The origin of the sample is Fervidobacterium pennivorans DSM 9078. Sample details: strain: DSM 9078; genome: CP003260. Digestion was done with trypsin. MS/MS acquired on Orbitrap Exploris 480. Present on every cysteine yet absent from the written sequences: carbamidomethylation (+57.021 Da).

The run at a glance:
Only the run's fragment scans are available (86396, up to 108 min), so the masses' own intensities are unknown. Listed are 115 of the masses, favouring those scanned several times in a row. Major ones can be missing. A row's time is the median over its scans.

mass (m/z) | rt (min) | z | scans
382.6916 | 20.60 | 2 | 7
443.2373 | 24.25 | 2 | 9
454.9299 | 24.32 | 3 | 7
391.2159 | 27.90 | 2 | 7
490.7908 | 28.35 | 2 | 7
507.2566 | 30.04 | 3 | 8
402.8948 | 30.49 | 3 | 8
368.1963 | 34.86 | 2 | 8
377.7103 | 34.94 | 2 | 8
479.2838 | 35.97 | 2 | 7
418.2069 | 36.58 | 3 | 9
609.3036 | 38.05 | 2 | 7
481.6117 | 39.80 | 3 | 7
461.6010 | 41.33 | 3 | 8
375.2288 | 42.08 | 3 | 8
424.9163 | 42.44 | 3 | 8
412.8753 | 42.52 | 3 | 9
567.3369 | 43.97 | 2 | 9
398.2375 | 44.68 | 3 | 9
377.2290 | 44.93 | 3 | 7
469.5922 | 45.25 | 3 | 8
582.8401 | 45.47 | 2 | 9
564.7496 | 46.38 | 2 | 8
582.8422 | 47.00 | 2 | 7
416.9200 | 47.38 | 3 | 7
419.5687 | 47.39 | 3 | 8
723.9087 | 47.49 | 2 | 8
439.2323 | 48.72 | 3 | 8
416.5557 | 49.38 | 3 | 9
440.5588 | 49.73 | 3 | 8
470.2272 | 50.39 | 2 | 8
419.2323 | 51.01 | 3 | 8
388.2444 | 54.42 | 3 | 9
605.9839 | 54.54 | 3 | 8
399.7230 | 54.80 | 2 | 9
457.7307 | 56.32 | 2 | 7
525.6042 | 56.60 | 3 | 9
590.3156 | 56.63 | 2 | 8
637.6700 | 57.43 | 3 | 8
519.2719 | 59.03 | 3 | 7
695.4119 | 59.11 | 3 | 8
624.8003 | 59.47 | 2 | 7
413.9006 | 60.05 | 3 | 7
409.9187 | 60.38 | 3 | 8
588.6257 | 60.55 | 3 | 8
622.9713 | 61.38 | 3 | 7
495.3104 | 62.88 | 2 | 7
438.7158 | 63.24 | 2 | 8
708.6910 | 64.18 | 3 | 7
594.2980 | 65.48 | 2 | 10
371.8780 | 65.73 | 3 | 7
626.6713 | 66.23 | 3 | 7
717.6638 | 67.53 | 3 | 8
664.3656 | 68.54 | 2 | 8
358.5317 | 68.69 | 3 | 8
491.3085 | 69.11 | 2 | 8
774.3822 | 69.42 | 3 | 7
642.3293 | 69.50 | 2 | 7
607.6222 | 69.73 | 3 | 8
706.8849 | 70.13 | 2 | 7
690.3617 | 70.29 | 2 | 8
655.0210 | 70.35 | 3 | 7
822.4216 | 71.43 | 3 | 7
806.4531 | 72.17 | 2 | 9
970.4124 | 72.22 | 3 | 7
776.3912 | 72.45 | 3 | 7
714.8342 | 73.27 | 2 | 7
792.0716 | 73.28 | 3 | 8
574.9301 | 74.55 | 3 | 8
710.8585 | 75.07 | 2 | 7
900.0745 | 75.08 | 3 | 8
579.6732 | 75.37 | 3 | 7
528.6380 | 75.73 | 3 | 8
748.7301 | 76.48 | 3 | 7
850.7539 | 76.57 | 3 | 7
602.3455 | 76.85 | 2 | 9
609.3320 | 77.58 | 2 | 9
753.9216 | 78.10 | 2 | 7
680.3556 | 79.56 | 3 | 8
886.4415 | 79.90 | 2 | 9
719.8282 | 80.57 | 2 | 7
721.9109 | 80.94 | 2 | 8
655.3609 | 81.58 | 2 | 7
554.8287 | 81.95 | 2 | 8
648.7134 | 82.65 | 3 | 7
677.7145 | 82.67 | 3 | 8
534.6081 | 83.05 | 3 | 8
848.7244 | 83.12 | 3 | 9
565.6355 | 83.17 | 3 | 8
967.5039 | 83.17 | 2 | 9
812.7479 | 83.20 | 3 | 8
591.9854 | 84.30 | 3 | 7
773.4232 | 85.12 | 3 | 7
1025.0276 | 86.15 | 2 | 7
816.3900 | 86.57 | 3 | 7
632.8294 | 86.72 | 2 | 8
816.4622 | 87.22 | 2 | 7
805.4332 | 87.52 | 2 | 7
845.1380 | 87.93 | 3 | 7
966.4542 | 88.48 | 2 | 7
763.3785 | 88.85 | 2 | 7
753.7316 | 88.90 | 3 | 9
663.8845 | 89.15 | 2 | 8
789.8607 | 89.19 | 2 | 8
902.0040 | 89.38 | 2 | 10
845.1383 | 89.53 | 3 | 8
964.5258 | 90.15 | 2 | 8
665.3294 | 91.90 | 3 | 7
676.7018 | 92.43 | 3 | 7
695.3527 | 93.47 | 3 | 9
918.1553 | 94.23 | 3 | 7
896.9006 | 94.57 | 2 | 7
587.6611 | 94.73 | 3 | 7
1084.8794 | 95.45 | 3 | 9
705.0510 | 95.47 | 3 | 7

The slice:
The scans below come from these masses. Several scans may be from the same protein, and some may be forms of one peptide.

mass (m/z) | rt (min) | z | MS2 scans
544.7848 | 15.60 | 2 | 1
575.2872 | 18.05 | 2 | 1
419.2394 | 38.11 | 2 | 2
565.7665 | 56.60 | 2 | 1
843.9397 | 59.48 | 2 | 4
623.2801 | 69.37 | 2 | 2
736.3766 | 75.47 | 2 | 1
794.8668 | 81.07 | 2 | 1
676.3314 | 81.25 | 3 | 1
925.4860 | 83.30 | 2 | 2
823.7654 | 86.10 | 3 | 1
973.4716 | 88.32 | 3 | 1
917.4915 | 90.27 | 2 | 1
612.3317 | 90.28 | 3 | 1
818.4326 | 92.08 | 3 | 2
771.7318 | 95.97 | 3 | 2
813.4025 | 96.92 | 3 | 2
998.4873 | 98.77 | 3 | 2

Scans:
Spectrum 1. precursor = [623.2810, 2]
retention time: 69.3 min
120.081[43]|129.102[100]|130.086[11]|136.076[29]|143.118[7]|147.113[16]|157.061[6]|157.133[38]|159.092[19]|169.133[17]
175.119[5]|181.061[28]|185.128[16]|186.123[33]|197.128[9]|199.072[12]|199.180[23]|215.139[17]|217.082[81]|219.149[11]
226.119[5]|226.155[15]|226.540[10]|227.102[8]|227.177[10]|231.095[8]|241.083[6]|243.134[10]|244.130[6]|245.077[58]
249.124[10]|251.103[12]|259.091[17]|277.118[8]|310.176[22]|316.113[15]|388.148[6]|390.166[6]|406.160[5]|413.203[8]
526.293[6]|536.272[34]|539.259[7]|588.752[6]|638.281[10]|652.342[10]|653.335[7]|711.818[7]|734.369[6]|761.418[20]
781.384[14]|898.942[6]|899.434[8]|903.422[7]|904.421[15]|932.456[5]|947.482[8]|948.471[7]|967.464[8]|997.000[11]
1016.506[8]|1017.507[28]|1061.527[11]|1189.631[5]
Peaks accounted for:
  175.119 y1
  539.259 y4
  652.342 y5
  781.384 y6
  967.464 y7
  251.103 a2
  136.076 imm(Y)
  159.092 imm(W)
Interpretation: DYWEIYNSR
Reliability: 0.90

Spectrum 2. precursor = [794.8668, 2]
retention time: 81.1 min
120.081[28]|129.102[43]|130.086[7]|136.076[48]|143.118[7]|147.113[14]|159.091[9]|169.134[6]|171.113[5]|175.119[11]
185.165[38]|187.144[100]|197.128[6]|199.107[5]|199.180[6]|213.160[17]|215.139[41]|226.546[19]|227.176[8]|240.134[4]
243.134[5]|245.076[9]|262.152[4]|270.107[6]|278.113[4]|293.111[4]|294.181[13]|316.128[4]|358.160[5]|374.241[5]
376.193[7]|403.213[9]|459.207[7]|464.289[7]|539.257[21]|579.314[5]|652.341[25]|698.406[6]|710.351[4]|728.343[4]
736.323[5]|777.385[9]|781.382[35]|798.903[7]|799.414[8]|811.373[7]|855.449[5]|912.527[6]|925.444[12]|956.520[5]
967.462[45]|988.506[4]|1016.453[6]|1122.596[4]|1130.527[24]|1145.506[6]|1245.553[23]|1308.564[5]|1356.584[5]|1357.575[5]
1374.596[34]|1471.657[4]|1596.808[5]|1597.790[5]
Against scan 1, this peptide measures about 343.17 Da heavier. Shared peaks include that scan's y1, y4, y5, y6 and y7.
Peaks accounted for:
  175.119 y1
  262.152 y2
  376.193 y3
  539.257 y4
  652.341 y5
  781.382 y6
  967.462 y7
  1130.527 y8
  1245.553 y9
  1374.596 y10
  215.139 b2
  459.207 b4
  1356.584 y10-H2O
  1357.575 y10-NH3
  197.128 b2-H2O
  187.144 a2
  243.134 internal-LE
  245.076 internal-ED
  278.113 internal-YN
  316.128 internal-WE
  358.160 internal-LED
  136.076 imm(Y)
  159.091 imm(W)
Interpretation: TLEDYWEIYNSR
Reliability: 0.99

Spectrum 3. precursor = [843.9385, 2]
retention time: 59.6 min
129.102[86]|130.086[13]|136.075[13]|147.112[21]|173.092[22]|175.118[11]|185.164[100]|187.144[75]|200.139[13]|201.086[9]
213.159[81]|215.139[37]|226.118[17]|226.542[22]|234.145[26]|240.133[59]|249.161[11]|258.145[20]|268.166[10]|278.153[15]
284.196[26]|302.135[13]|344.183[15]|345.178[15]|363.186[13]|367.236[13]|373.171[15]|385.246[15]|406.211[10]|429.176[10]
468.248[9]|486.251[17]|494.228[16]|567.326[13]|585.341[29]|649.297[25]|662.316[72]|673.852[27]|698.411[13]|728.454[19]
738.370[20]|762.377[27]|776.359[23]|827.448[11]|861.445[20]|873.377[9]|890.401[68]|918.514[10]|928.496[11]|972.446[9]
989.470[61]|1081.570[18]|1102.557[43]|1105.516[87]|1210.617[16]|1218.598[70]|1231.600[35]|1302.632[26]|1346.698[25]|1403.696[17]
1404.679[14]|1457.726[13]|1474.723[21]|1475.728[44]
Peaks accounted for:
  147.112 y1
  234.145 y2
  363.186 y3
  494.228 y4
  662.316 y6
  776.359 y7
  890.401 y8
  989.470 y9
  1102.557 y10
  1231.600 y11
  1302.632 y12
  1403.696 y13
  1474.723 y14
  213.159 b2
  284.196 b3
  385.246 b4
  698.411 b7
  129.102 y1-H2O
  130.086 y1-NH3
  345.178 y3-H2O
  873.377 y8-NH3
  972.446 y9-NH3
  367.236 b4-H2O
  185.164 a2
  173.092 internal-AT
  201.086 internal-AE
  302.135 internal-TAE
  373.171 internal-ATAE
  429.176 internal-PAME
Interpretation: VIATAELVNNPAMESK
Reliability: 0.99

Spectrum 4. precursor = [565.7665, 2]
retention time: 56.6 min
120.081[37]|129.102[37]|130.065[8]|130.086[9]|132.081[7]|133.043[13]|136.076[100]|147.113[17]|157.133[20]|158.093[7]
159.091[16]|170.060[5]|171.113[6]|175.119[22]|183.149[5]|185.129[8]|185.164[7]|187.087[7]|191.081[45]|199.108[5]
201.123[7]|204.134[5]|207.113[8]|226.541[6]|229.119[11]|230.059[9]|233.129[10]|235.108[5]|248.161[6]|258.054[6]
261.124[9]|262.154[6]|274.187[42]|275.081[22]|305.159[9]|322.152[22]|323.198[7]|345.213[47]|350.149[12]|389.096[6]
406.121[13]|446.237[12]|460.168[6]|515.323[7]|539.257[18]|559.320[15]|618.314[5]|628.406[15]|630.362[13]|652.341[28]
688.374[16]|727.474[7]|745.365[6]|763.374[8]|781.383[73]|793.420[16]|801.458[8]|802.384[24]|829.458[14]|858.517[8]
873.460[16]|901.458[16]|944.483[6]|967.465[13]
Relative to scan 1, this peptide measures about 115.03 Da lighter. Recurring here: scan 1's y1, y4, y5, y6 and y7.
Peaks accounted for:
  175.119 y1
  262.154 y2
  539.257 y4
  652.341 y5
  781.383 y6
  967.465 y7
  350.149 b2
  158.093 y1-NH3
  261.124 y4-H2O++
  763.374 y6-H2O
  322.152 a2
  136.076 imm(Y)
  159.091 imm(W)
Interpretation: YWEIYNSR
Reliability: 0.99

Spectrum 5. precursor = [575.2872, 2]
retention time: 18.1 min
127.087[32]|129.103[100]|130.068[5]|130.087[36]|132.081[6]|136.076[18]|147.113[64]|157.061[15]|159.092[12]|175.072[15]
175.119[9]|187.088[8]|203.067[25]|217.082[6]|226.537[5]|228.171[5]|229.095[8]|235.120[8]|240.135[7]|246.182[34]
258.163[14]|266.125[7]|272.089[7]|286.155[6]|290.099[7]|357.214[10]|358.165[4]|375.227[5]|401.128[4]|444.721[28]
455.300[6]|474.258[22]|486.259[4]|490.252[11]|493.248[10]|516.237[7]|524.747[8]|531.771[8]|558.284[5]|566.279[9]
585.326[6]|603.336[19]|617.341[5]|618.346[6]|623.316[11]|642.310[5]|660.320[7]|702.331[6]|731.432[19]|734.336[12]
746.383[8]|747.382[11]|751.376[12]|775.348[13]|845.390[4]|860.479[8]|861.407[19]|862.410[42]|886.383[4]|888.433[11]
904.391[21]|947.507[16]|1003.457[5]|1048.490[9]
Peaks accounted for:
  147.113 y1
  246.182 y2
  375.227 y3
  490.252 y4
  603.336 y5
  731.432 y6
  860.479 y7
  947.507 y8
  474.258 y8++
  531.771 y9++
  203.067 b2
  290.099 b3
  660.320 b6
  775.348 b7
  904.391 b8
  1003.457 b9
  129.103 y1-H2O
  130.087 y1-NH3
  228.171 y2-H2O
  357.214 y3-H2O
  585.326 y5-H2O
  272.089 b3-H2O
  401.128 b4-H2O
  642.310 b6-H2O
  886.383 b8-H2O
  175.072 a2
  566.279 parent-H2O++
  217.082 internal-SE
  486.259 internal-EKLD
Interpretation: SDSEKLDEVK
Reliability: 0.99

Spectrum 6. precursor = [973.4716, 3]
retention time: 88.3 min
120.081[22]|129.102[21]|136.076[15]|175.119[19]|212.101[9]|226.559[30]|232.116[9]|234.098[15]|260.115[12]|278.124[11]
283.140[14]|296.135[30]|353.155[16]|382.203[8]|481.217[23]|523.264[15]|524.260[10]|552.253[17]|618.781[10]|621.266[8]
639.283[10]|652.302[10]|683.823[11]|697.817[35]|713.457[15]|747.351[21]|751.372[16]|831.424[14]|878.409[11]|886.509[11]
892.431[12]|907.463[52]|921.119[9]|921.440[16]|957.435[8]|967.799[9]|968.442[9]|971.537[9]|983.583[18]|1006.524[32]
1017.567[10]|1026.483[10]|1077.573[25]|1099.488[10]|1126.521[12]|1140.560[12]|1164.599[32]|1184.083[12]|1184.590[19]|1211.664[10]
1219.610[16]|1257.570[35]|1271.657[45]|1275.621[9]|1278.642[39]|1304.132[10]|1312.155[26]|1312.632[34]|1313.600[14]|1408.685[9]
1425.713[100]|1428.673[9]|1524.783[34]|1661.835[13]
Peaks accounted for:
  175.119 y1
  523.264 y4
  652.302 y5
  751.372 y6
  907.463 y8
  1006.524 y9
  1077.573 y10
  1164.599 y11
  1278.642 y12
  1425.713 y13
  1524.783 y14
  1661.835 y15
  831.424 y15++
  1140.560 y21++
  1184.083 y22++
  1219.610 y23++
  1312.155 y25++
  296.135 b3
  353.155 b4
  481.217 b5
  552.253 b6
  639.283 b7
  892.431 b10
  1126.521 b12
  1257.570 b13
  697.817 b14++
  747.351 b15++
  1408.685 y13-NH3
  278.124 b3-H2O
  621.266 b7-H2O
  1026.483 b21-NH3++
  524.260 a6
  967.799 parent-NH3+++
  120.081 imm(F)
  136.076 imm(Y)
  1184.590 y22++ 13C
Interpretation: GTHGQASGPVSFMHVFNSAVGVVEQGYR
Reliability: 0.99

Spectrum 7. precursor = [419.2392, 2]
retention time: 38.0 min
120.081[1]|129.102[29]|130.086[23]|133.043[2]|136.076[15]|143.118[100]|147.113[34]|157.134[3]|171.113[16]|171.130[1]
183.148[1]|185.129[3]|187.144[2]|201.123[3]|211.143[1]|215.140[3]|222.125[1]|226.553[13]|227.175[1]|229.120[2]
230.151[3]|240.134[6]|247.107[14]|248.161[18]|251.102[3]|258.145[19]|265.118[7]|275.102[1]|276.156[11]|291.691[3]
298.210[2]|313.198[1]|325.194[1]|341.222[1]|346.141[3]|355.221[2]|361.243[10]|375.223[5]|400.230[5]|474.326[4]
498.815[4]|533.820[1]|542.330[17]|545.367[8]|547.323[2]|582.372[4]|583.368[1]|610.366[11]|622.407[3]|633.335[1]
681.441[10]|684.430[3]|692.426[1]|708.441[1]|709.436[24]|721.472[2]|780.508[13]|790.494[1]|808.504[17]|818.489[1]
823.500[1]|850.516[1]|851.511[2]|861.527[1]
Peaks accounted for:
  147.113 y1
  248.161 y2
  361.243 y3
  474.326 y4
  545.367 y5
  708.441 y6
  129.102 y1-H2O
  130.086 y1-NH3
  230.151 y2-H2O
  275.102 b2-H2O
  346.141 b3-H2O
  265.118 a2
  298.210 internal-ALI
  136.076 imm(Y)
Interpretation: EYALITK
Reliability: 0.99

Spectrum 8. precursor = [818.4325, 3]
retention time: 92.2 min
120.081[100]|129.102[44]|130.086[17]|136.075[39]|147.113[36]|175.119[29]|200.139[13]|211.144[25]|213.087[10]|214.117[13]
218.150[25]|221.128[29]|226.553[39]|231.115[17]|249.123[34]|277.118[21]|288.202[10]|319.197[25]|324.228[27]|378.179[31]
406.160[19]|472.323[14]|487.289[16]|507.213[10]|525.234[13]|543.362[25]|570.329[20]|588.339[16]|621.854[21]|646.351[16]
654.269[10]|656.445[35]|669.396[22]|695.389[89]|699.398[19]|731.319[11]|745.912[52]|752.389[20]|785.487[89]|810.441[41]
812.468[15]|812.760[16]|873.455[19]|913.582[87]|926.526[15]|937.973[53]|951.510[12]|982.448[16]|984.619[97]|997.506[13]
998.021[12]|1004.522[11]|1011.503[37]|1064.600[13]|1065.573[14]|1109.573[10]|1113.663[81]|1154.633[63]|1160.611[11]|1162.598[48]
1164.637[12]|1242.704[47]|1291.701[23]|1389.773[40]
Peaks accounted for:
  147.113 y1
  218.150 y2
  319.197 y3
  1162.598 y10
  699.398 b7
  926.526 b9
  1154.633 b11
  1291.701 b12
  646.351 b12++
  752.389 b14++
  873.455 b16++
  937.973 b17++
  1011.503 b18++
  129.102 y1-H2O
  130.086 y1-NH3
  200.139 y2-H2O
  1109.573 b20-H2O++
  812.760 parent-NH3+++
  406.160 internal-EEF
  731.319 internal-PDIEEF
  120.081 imm(F)
Interpretation: RGALMGILNIDHPDIEEFITAK
Reliability: 0.99

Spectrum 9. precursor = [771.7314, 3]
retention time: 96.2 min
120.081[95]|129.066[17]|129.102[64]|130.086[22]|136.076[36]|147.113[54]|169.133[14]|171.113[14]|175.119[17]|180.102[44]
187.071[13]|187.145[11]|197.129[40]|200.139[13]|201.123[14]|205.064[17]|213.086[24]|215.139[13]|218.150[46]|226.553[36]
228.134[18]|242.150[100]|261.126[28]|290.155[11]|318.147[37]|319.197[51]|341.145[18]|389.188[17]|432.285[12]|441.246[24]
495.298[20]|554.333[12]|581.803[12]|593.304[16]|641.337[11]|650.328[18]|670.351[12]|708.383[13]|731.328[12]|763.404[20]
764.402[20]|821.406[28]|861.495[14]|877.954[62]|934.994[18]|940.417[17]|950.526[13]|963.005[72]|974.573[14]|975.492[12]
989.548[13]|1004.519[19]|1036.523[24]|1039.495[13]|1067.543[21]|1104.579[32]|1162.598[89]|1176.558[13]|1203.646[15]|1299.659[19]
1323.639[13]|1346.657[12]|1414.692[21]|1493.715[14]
Relative to scan 8, this peptide measures about 140.10 Da lighter. Shared peaks include that scan's y1, y2, y3 and y10.
Peaks accounted for:
  147.113 y1
  218.150 y2
  319.197 y3
  432.285 y4
  708.383 y6
  950.526 y8
  1162.598 y10
  581.803 y10++
  1299.659 y11
  650.328 y11++
  1414.692 y12
  821.406 y14++
  877.954 y15++
  963.005 y17++
  1036.523 y18++
  129.066 b2
  242.150 b3
  389.188 b4
  129.102 y1-H2O
  130.086 y1-NH3
  200.139 y2-H2O
  201.123 y2-NH3
  1004.519 y18-CH4SO++
  1346.657 b13-NH3
  171.113 internal-GI
  187.145 internal-IT-CO
  197.129 internal-IT-H2O
  205.064 internal-M[+15.9949]G
  213.086 internal-PD
  215.139 internal-IT
  228.134 internal-LN
  261.126 internal-LM[+15.9949]
  318.147 internal-LM[+15.9949]G
  731.328 internal-PDIEEF
  120.081 imm(F)
Interpretation: GALM[+15.9949]GILNIDHPDIEEFITAK
Reliability: 0.99

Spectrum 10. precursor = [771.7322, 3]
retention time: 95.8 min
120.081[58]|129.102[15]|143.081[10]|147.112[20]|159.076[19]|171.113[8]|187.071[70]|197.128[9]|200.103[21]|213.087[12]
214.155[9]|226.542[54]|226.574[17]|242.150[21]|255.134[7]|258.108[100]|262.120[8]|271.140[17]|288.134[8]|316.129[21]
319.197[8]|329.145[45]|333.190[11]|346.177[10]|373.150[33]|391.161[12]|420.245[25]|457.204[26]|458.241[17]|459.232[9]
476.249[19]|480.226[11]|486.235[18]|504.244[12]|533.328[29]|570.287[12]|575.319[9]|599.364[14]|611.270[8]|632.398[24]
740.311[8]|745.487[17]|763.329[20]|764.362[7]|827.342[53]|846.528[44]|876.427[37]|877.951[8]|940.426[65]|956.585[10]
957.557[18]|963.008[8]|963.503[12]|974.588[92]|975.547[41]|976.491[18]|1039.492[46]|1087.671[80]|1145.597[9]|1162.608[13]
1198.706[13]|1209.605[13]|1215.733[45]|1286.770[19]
Same precursor as scan 9 and at about the same time. Shared peaks include that scan's b3, y1, y3, y10, y15++ and y17++.
Peaks accounted for:
  147.112 y1
  319.197 y3
  1162.608 y10
  877.951 y15++
  963.008 y17++
  242.150 b3
  129.102 y1-H2O
  214.155 a3
  120.081 imm(F)
  963.503 y17++ 13C
Interpretation: GALM[+15.9949]GILNIDHPDIEEFITAK
Reliability: 0.90
Likely also present: DAAAQIQTLVLSSVK/2 at m/z 772.44, with b2 187.071, b3 258.108, b4 329.145, y4 420.245, b5 457.204, y5 533.328, b6 570.287, y6 632.398, y7 745.487, y8 846.528, y9 974.588, y10 1087.671, y11 1215.733, y12 1286.770

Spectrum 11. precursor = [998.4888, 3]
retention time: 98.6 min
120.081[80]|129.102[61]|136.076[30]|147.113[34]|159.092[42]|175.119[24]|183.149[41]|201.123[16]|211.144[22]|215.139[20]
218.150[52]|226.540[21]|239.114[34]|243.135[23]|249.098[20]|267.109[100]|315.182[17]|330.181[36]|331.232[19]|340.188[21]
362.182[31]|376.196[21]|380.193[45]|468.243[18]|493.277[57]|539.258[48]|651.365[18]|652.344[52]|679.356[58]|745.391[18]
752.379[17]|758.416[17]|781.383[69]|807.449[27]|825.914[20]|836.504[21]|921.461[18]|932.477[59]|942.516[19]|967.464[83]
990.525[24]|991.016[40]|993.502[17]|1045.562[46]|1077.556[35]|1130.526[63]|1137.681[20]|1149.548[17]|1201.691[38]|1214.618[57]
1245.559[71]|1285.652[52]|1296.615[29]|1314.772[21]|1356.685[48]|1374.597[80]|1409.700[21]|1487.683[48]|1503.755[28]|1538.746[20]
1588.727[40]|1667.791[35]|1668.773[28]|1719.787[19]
Against scan 2, this peptide measures about 1404.73 Da heavier. Recurring here: that scan's y3, y4, y5, y6, y7, y8, y9 and y10.
Peaks accounted for:
  175.119 y1
  376.196 y3
  539.258 y4
  652.344 y5
  781.383 y6
  967.464 y7
  1130.526 y8
  1245.559 y9
  1374.597 y10
  1487.683 y11
  1588.727 y12
  267.109 b2
  380.193 b3
  493.277 b4
  679.356 b5
  807.449 b6
  932.477 b15++
  1149.548 y18-NH3++
  249.098 b2-H2O
  362.182 b3-H2O
  239.114 a2
  651.365 a5
  183.149 internal-PI-CO
  211.144 internal-PI
  215.139 internal-TL
  243.135 internal-EL
  315.182 internal-WK
  340.188 internal-PIE
  468.243 internal-PIEQ
  136.076 imm(Y)
  159.092 imm(W)
Interpretation: HELLWKPIEQMTLEDYWEIYNSR
Reliability: 0.99

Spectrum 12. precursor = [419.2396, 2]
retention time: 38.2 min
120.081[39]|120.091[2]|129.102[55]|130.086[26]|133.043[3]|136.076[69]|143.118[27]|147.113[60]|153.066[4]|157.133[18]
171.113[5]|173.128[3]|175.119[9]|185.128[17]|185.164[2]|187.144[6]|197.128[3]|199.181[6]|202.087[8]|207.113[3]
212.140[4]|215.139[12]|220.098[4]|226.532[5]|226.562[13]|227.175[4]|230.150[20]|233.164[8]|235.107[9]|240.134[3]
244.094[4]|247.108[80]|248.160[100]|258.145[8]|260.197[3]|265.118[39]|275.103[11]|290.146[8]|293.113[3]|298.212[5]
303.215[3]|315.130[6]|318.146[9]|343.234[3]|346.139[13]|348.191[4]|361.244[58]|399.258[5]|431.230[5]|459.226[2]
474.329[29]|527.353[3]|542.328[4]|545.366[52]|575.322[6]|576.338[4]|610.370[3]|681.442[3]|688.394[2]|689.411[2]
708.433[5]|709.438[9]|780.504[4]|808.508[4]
Same precursor as scan 7 and at about the same time. The peaks in common include that scan's y1, y2, y3, y4, y5 and y6.
Peaks accounted for:
  147.113 y1
  248.160 y2
  361.244 y3
  474.329 y4
  545.366 y5
  708.433 y6
  293.113 b2
  129.102 y1-H2O
  130.086 y1-NH3
  230.150 y2-H2O
  343.234 y3-H2O
  527.353 y5-H2O
  275.103 b2-H2O
  346.139 b3-H2O
  459.226 b4-H2O
  265.118 a2
  157.133 internal-AL-CO
  185.128 internal-AL
  187.144 internal-IT-CO
  197.128 internal-IT-H2O
  199.181 internal-LI-CO
  207.113 internal-YA-CO
  215.139 internal-IT
  227.175 internal-LI
  235.107 internal-YA
  298.212 internal-ALI
  348.191 internal-YAL
  399.258 internal-ALIT
  136.076 imm(Y)
Interpretation: EYALITK
Reliability: 0.99

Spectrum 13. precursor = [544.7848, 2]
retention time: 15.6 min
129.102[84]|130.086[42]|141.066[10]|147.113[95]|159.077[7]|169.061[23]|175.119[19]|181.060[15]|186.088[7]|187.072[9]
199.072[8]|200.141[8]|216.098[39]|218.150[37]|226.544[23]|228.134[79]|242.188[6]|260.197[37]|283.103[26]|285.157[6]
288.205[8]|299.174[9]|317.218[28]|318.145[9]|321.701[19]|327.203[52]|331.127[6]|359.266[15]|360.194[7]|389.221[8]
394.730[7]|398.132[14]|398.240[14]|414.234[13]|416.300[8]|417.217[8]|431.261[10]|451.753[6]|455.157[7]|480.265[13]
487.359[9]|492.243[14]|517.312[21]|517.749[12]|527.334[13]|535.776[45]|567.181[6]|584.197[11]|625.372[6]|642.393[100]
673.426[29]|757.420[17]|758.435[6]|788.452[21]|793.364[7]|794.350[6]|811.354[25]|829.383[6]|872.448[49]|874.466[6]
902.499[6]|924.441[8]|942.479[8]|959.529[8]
Peaks accounted for:
  147.113 y1
  260.197 y2
  359.266 y3
  487.359 y4
  673.426 y6
  788.452 y7
  394.730 y7++
  902.499 y8
  451.753 y8++
  959.529 y9
  480.265 y9++
  187.072 b2
  829.383 b8
  129.102 y1-H2O
  130.086 y1-NH3
  242.188 y2-H2O
  942.479 y9-NH3
  169.061 b2-H2O
  283.103 b3-H2O
  398.132 b4-H2O
  455.157 b5-H2O
  584.197 b6-H2O
  811.354 b8-H2O
  924.441 b9-H2O
  159.077 a2
  535.776 parent-H2O++
  414.234 internal-GEKV
Interpretation: EGNDGEKVLK
Reliability: 0.99

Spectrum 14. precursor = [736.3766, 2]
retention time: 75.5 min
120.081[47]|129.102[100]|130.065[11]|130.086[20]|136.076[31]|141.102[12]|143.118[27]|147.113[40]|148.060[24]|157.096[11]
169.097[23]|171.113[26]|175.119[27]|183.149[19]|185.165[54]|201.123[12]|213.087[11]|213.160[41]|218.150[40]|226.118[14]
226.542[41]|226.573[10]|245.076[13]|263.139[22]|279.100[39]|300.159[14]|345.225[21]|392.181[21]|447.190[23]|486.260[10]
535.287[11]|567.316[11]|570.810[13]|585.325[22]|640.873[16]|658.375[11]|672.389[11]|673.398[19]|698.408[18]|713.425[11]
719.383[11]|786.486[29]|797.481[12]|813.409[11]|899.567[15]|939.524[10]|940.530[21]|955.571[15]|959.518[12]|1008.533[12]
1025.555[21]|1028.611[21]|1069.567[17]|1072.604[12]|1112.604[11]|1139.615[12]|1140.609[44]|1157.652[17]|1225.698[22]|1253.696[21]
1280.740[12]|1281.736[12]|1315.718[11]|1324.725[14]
Relative to scan 3, the neutral mass is about 215.12 Da lighter. Recurring here: that scan's b2 and b7. Moved by the same mass: scan 3's y3 to 148.060 (y1 here), y4 to 279.100 (y2 here), y6 to 447.190 (y4 here).
Peaks accounted for:
  148.060 y1
  279.100 y2
  447.190 y4
  213.160 b2
  585.325 b6
  698.408 b7
  797.481 b8
  1025.555 b10
  567.316 b6-H2O
  1008.533 b10-NH3
  185.165 a2
Interpretation: VIATAELVNNPAME
Reliability: 0.99

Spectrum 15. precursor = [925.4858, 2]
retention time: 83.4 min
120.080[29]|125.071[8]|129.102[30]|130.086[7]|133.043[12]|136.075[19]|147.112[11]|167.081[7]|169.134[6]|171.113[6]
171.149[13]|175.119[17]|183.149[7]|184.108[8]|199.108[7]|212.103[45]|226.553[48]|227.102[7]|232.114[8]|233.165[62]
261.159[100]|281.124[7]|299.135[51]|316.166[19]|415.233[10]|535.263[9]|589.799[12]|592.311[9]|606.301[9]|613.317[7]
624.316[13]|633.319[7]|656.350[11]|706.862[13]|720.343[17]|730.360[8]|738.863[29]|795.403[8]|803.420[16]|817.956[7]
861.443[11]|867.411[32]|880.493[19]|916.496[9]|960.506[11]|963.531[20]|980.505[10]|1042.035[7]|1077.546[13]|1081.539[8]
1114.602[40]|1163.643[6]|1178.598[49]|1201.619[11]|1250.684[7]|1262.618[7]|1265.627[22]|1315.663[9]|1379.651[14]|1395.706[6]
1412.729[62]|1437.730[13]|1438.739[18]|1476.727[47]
Peaks accounted for:
  175.119 y1
  535.263 y5
  606.301 y6
  720.343 y7
  867.411 y8
  980.505 y9
  1081.539 y10
  1178.598 y11
  589.799 y11++
  1265.627 y12
  633.319 y12++
  1379.651 y13
  1476.727 y14
  738.863 y14++
  795.403 y15++
  261.159 b2
  656.350 y7-CH4SO
  916.496 y9-CH4SO
  1114.602 y11-CH4SO
  624.316 y12-H2O++
  1315.663 y13-CH4SO
  1412.729 y14-CH4SO
  706.862 y14-CH4SO++
  730.360 y14-NH3++
  233.165 a2
  171.113 internal-PT-CO
  184.108 internal-PN-CO
  199.108 internal-PT
  212.103 internal-PN
  281.124 internal-PNS-H2O
  299.135 internal-PNS
  120.080 imm(F)
Interpretation: IFIPNSPTLFNAGM[+15.9949]GVR
Reliability: 0.99

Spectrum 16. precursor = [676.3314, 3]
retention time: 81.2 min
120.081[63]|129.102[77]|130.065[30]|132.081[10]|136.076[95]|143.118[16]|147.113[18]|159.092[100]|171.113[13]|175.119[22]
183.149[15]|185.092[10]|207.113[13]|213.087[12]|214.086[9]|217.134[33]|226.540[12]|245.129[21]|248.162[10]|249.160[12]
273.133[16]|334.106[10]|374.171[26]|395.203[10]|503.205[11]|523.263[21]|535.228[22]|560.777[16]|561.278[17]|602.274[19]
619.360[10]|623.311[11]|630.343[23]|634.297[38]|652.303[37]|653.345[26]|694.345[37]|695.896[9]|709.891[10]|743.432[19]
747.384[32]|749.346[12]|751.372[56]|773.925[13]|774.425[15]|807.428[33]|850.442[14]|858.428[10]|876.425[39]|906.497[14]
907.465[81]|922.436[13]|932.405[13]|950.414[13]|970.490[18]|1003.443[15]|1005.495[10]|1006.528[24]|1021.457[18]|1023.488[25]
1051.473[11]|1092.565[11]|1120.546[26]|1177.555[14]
Compared with scan 6, the neutral mass is about 891.42 Da lighter. The peaks in common include scan 6's y1, y4, y5, y6, y8 and y9.
Peaks accounted for:
  175.119 y1
  395.203 y3
  523.263 y4
  652.303 y5
  751.372 y6
  850.442 y7
  907.465 y8
  1006.528 y9
  970.490 y17++
  503.205 b4
  602.274 b5
  749.346 b6
  950.414 b8
  1021.457 b9
  1177.555 b11
  634.297 y5-H2O
  932.405 b8-H2O
  1003.443 b9-H2O
  207.113 a2
  143.118 internal-AV-CO
  171.113 internal-AV
  120.081 imm(F)
  136.076 imm(Y)
Interpretation: SFMHVFNSAVGVVEQGYR
Reliability: 0.99

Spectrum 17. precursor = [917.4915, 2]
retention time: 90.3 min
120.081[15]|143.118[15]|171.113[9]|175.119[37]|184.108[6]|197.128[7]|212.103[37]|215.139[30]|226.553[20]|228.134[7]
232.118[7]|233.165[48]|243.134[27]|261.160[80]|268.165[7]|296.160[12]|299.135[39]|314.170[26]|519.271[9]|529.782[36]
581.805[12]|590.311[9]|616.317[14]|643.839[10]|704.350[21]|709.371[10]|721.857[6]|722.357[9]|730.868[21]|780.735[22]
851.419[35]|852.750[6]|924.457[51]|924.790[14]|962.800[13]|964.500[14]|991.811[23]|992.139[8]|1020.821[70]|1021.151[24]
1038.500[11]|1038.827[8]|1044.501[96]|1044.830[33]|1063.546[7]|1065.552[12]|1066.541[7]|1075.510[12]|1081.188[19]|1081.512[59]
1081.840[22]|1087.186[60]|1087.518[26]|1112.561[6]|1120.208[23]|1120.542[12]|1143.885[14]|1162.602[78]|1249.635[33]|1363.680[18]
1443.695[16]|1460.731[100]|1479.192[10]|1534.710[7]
Compared with scan 15, this peptide measures about 15.99 Da lighter. Recurring here: that scan's b2 and y1. Moved by the same mass: that scan's y5 to 519.271, y6 to 590.311, y7 to 704.350, y8 to 851.419, y9 to 964.500.
Peaks accounted for:
  175.119 y1
  519.271 y5
  590.311 y6
  704.350 y7
  851.419 y8
  964.500 y9
  1065.552 y10
  1162.602 y11
  581.805 y11++
  1249.635 y12
  1363.680 y13
  1460.731 y14
  730.868 y14++
  261.160 b2
  616.317 y12-H2O++
  1443.695 y14-NH3
  721.857 y14-H2O++
  722.357 y14-NH3++
  233.165 a2
  299.135 internal-PNS
  120.081 imm(F)
Interpretation: IFIPNSPTLFNAGMGVR
Reliability: 0.99

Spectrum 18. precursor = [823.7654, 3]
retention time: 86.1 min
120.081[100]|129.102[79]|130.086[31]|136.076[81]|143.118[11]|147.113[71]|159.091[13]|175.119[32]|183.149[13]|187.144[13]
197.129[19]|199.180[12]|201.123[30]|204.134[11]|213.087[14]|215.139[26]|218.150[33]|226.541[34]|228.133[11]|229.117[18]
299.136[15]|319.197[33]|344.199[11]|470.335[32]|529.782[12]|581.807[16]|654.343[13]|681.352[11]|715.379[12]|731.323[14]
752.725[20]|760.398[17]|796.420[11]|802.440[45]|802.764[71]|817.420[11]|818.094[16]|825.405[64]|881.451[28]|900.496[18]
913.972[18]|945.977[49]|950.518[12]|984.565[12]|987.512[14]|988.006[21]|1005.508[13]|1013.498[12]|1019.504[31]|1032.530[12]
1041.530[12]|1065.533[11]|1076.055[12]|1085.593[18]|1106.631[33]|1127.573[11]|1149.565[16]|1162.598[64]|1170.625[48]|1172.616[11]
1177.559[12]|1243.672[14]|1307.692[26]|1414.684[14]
Compared with scan 8, this peptide measures about 16.00 Da heavier. Recurring here: scan 8's y1, y2, y3 and y10. Shifted by that mass, divided by the ion's charge: scan 8's b7 to 715.379, b11 to 1170.625, b12 to 1307.692, b12++ to 654.343, b14++ to 760.398.
Peaks accounted for:
  147.113 y1
  218.150 y2
  319.197 y3
  950.518 y8
  1065.533 y9
  1162.598 y10
  581.807 y10++
  1414.684 y12
  752.725 y20+++
  715.379 b7
  1170.625 b11
  1307.692 b12
  654.343 b12++
  760.398 b14++
  881.451 b16++
  945.977 b17++
  1019.504 b18++
  1076.055 b19++
  129.102 y1-H2O
  130.086 y1-NH3
  201.123 y2-NH3
  1106.631 b11-CH4SO
  818.094 parent-NH3+++
  187.144 internal-IT-CO
  197.129 internal-IT-H2O
  213.087 internal-PD
  215.139 internal-IT
  228.133 internal-LN
  229.117 internal-ID
  731.323 internal-PDIEEF
  120.081 imm(F)
Interpretation: RGALM[+15.9949]GILNIDHPDIEEFITAK
Reliability: 0.99

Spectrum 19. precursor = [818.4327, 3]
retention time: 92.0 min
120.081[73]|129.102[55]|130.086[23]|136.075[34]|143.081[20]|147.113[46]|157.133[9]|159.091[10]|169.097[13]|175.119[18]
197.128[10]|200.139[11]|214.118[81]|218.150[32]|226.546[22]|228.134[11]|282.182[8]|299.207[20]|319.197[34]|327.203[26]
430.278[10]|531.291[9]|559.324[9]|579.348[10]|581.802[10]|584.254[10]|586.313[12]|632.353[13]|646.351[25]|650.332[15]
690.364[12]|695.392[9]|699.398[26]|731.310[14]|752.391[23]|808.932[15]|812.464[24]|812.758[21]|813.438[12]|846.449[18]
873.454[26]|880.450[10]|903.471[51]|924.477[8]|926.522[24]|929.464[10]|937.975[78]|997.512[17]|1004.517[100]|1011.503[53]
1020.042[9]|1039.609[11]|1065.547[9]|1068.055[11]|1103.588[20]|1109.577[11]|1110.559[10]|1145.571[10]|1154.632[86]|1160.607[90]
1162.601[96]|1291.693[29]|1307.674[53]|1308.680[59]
The same precursor as scan 8 and at about the same time. The peaks in common include scan 8's b14++, b16++, b17++, b18++, y1, y2, y3 and y10.
Peaks accounted for:
  147.113 y1
  218.150 y2
  319.197 y3
  579.348 y5
  1065.547 y9
  1162.601 y10
  581.802 y10++
  650.332 y11++
  586.313 b6
  699.398 b7
  926.522 b9
  1039.609 b10
  1154.632 b11
  1291.693 b12
  646.351 b12++
  752.391 b14++
  808.932 b15++
  873.454 b16++
  937.975 b17++
  1011.503 b18++
  1068.055 b19++
  129.102 y1-H2O
  130.086 y1-NH3
  200.139 y2-H2O
  1145.571 y10-NH3
  929.464 b17-NH3++
  1109.577 b20-H2O++
  812.758 parent-NH3+++
  228.134 internal-LN
  584.254 internal-PDIEE
  120.081 imm(F)
Interpretation: RGALMGILNIDHPDIEEFITAK
Reliability: 0.98

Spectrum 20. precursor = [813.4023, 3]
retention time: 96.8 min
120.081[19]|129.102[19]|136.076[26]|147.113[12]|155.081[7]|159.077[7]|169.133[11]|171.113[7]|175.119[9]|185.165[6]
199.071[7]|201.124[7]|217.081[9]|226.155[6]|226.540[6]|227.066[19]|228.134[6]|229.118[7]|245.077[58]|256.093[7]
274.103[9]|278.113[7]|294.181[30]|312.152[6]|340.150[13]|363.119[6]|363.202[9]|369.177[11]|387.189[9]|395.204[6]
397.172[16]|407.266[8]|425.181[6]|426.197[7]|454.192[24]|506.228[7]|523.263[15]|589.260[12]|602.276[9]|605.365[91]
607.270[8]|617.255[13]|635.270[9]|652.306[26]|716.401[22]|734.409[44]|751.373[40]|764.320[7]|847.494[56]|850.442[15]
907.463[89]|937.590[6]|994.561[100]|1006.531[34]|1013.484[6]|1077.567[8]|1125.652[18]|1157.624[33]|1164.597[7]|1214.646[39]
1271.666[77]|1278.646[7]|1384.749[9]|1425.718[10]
Relative to scan 16, the neutral mass is about 411.21 Da heavier. Shared peaks include scan 16's y1, y3, y4, y5, y6, y7, y8 and y9. Shifted by that mass: scan 16's b5 to 1013.484 (b10 here).
Peaks accounted for:
  175.119 y1
  395.204 y3
  523.263 y4
  652.306 y5
  751.373 y6
  850.442 y7
  907.463 y8
  1006.531 y9
  1077.567 y10
  1164.597 y11
  1278.646 y12
  1425.718 y13
  159.077 b2
  1013.484 b10
  228.134 internal-AVG
  120.081 imm(F)
  136.076 imm(Y)
Interpretation: ASGPVSFMHVFNSAVGVVEQGYR
Reliability: 0.99

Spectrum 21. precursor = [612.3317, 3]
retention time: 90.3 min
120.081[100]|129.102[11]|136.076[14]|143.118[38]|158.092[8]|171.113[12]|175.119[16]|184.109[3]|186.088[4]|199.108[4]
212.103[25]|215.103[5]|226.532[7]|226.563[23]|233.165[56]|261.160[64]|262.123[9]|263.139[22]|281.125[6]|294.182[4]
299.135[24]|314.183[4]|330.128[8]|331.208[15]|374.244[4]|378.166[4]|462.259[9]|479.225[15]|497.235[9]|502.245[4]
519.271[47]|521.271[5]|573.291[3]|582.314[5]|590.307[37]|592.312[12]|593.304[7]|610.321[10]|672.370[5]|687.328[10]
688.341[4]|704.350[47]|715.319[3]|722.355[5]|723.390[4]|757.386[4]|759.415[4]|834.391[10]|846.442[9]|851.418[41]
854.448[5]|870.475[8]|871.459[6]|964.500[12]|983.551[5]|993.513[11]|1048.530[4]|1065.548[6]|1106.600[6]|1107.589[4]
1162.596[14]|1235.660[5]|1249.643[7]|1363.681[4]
Peaks accounted for:
  175.119 y1
  331.208 y3
  519.271 y5
  590.307 y6
  704.350 y7
  851.418 y8
  964.500 y9
  1065.548 y10
  1162.596 y11
  1249.643 y12
  1363.681 y13
  261.160 b2
  374.244 b3
  672.370 b6
  870.475 b8
  983.551 b9
  158.092 y1-NH3
  314.183 y3-NH3
  502.245 y5-NH3
  687.328 y7-NH3
  834.391 y8-NH3
  1048.530 y10-NH3
  722.355 y14-NH3++
  233.165 a2
  171.113 internal-PT-CO
  184.109 internal-PN-CO
  186.088 internal-NA
  199.108 internal-PT
  212.103 internal-PN
  281.125 internal-PNS-H2O
  299.135 internal-PNS
  497.235 internal-PNSPT
  610.321 internal-PNSPTL
  120.081 imm(F)
Interpretation: IFIPNSPTLFNAGMGVR as its M+1 isotope
Reliability: 0.90

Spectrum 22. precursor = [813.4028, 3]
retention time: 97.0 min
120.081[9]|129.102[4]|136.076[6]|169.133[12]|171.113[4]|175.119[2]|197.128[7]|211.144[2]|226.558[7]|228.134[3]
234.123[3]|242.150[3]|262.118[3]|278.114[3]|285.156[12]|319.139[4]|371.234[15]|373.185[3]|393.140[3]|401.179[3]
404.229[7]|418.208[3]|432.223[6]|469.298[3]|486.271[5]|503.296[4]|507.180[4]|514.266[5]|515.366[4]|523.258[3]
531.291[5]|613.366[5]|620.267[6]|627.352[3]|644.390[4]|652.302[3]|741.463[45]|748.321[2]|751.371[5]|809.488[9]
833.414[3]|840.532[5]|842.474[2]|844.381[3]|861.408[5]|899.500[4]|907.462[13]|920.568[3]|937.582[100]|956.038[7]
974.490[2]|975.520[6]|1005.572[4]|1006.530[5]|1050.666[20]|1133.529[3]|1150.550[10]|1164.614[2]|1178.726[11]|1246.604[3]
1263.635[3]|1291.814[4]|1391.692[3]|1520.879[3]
Same precursor as scan 20 and at about the same time. Recurring here: scan 20's y1, y4, y5, y6, y8 and y9.
Peaks accounted for:
  175.119 y1
  523.258 y4
  652.302 y5
  751.371 y6
  907.462 y8
  1006.530 y9
  833.414 y7-NH3
  120.081 imm(F)
  136.076 imm(Y)
Interpretation: ASGPVSFMHVFNSAVGVVEQGYR
Reliability: 0.90

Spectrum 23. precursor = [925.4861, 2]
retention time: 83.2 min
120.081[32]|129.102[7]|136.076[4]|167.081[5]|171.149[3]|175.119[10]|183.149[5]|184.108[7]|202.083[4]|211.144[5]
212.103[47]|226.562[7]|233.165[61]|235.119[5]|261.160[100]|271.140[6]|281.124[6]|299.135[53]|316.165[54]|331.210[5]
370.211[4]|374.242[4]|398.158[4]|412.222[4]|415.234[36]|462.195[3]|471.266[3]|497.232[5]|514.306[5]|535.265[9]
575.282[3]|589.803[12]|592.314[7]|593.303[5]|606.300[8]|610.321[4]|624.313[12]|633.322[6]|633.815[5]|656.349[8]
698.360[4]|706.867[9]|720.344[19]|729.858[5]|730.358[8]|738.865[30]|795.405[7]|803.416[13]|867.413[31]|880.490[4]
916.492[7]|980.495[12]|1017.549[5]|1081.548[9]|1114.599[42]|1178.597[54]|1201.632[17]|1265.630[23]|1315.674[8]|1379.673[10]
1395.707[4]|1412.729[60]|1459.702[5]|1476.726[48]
Same precursor as scan 15 and at about the same time. The peaks in common include that scan's y11, y11++, y12, y12++, y13, y14, y14++ and y15++.
Peaks accounted for:
  175.119 y1
  331.210 y3
  535.265 y5
  606.300 y6
  720.344 y7
  867.413 y8
  980.495 y9
  1081.548 y10
  1178.597 y11
  589.803 y11++
  1265.630 y12
  633.322 y12++
  1379.673 y13
  1476.726 y14
  738.865 y14++
  795.405 y15++
  261.160 b2
  374.242 b3
  471.266 y5-CH4SO
  656.349 y7-CH4SO
  803.416 y8-CH4SO
  1017.549 y10-CH4SO
  1114.599 y11-CH4SO
  1201.632 y12-CH4SO
  624.313 y12-H2O++
  1315.674 y13-CH4SO
  1412.729 y14-CH4SO
  1459.702 y14-NH3
  706.867 y14-CH4SO++
  729.858 y14-H2O++
  730.358 y14-NH3++
  233.165 a2
  183.149 internal-IP-CO
  184.108 internal-PN-CO
  202.083 internal-NS
  211.144 internal-IP
  212.103 internal-PN
  281.124 internal-PNS-H2O
  299.135 internal-PNS
  412.222 internal-IPNS
  497.232 internal-PNSPT
  610.321 internal-PNSPTL
  120.081 imm(F)
Interpretation: IFIPNSPTLFNAGM[+15.9949]GVR
Reliability: 0.99

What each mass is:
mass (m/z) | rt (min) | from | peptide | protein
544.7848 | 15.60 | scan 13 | EGNDGEKVLK | Vitamin B12-dependent ribonucleotide reductase (H9UBS3)
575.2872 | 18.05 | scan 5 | SDSEKLDEVK | Vitamin B12-dependent ribonucleotide reductase (H9UBS3)
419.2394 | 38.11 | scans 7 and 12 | EYALITK | Vitamin B12-dependent ribonucleotide reductase (H9UBS3)
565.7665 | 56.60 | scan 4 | YWEIYNSR | Vitamin B12-dependent ribonucleotide reductase (H9UBS3)
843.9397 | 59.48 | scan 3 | VIATAELVNNPAMESK | Vitamin B12-dependent ribonucleotide reductase (H9UBS3)
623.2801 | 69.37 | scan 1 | DYWEIYNSR | Vitamin B12-dependent ribonucleotide reductase (H9UBS3)
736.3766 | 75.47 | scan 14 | VIATAELVNNPAME | Vitamin B12-dependent ribonucleotide reductase (H9UBS3)
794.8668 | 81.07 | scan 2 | TLEDYWEIYNSR | Vitamin B12-dependent ribonucleotide reductase (H9UBS3)
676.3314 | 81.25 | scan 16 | SFMHVFNSAVGVVEQGYR | Vitamin B12-dependent ribonucleotide reductase (H9UBS3)
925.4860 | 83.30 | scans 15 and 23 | IFIPNSPTLFNAGM[+15.9949]GVR | Vitamin B12-dependent ribonucleotide reductase (H9UBS3)
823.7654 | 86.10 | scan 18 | RGALM[+15.9949]GILNIDHPDIEEFITAK | Vitamin B12-dependent ribonucleotide reductase (H9UBS3)
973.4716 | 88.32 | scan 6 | GTHGQASGPVSFMHVFNSAVGVVEQGYR | Vitamin B12-dependent ribonucleotide reductase (H9UBS3)
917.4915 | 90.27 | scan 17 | IFIPNSPTLFNAGMGVR | Vitamin B12-dependent ribonucleotide reductase (H9UBS3)
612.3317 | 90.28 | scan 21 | IFIPNSPTLFNAGMGVR as its M+1 isotope | Vitamin B12-dependent ribonucleotide reductase (H9UBS3)
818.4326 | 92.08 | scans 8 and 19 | RGALMGILNIDHPDIEEFITAK | Vitamin B12-dependent ribonucleotide reductase (H9UBS3)
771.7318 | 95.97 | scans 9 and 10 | GALM[+15.9949]GILNIDHPDIEEFITAK | Vitamin B12-dependent ribonucleotide reductase (H9UBS3)
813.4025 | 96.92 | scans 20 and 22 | ASGPVSFMHVFNSAVGVVEQGYR | Vitamin B12-dependent ribonucleotide reductase (H9UBS3)
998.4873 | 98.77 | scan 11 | HELLWKPIEQMTLEDYWEIYNSR | Vitamin B12-dependent ribonucleotide reductase (H9UBS3)

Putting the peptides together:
- Scans 1, 2, 3, 4, 5, 6, 7, 8, 9, 10, 11, 12, 13, 14, 15, 16, 17, 18, 19, 20, 21, 22 and 23: 15 peptides of Vitamin B12-dependent ribonucleotide reductase (Ferpe_0850, H9UBS3). These scans cover residues 56-81, 95-134, 161-167, 188-215 and 217-248 of its 844 residues.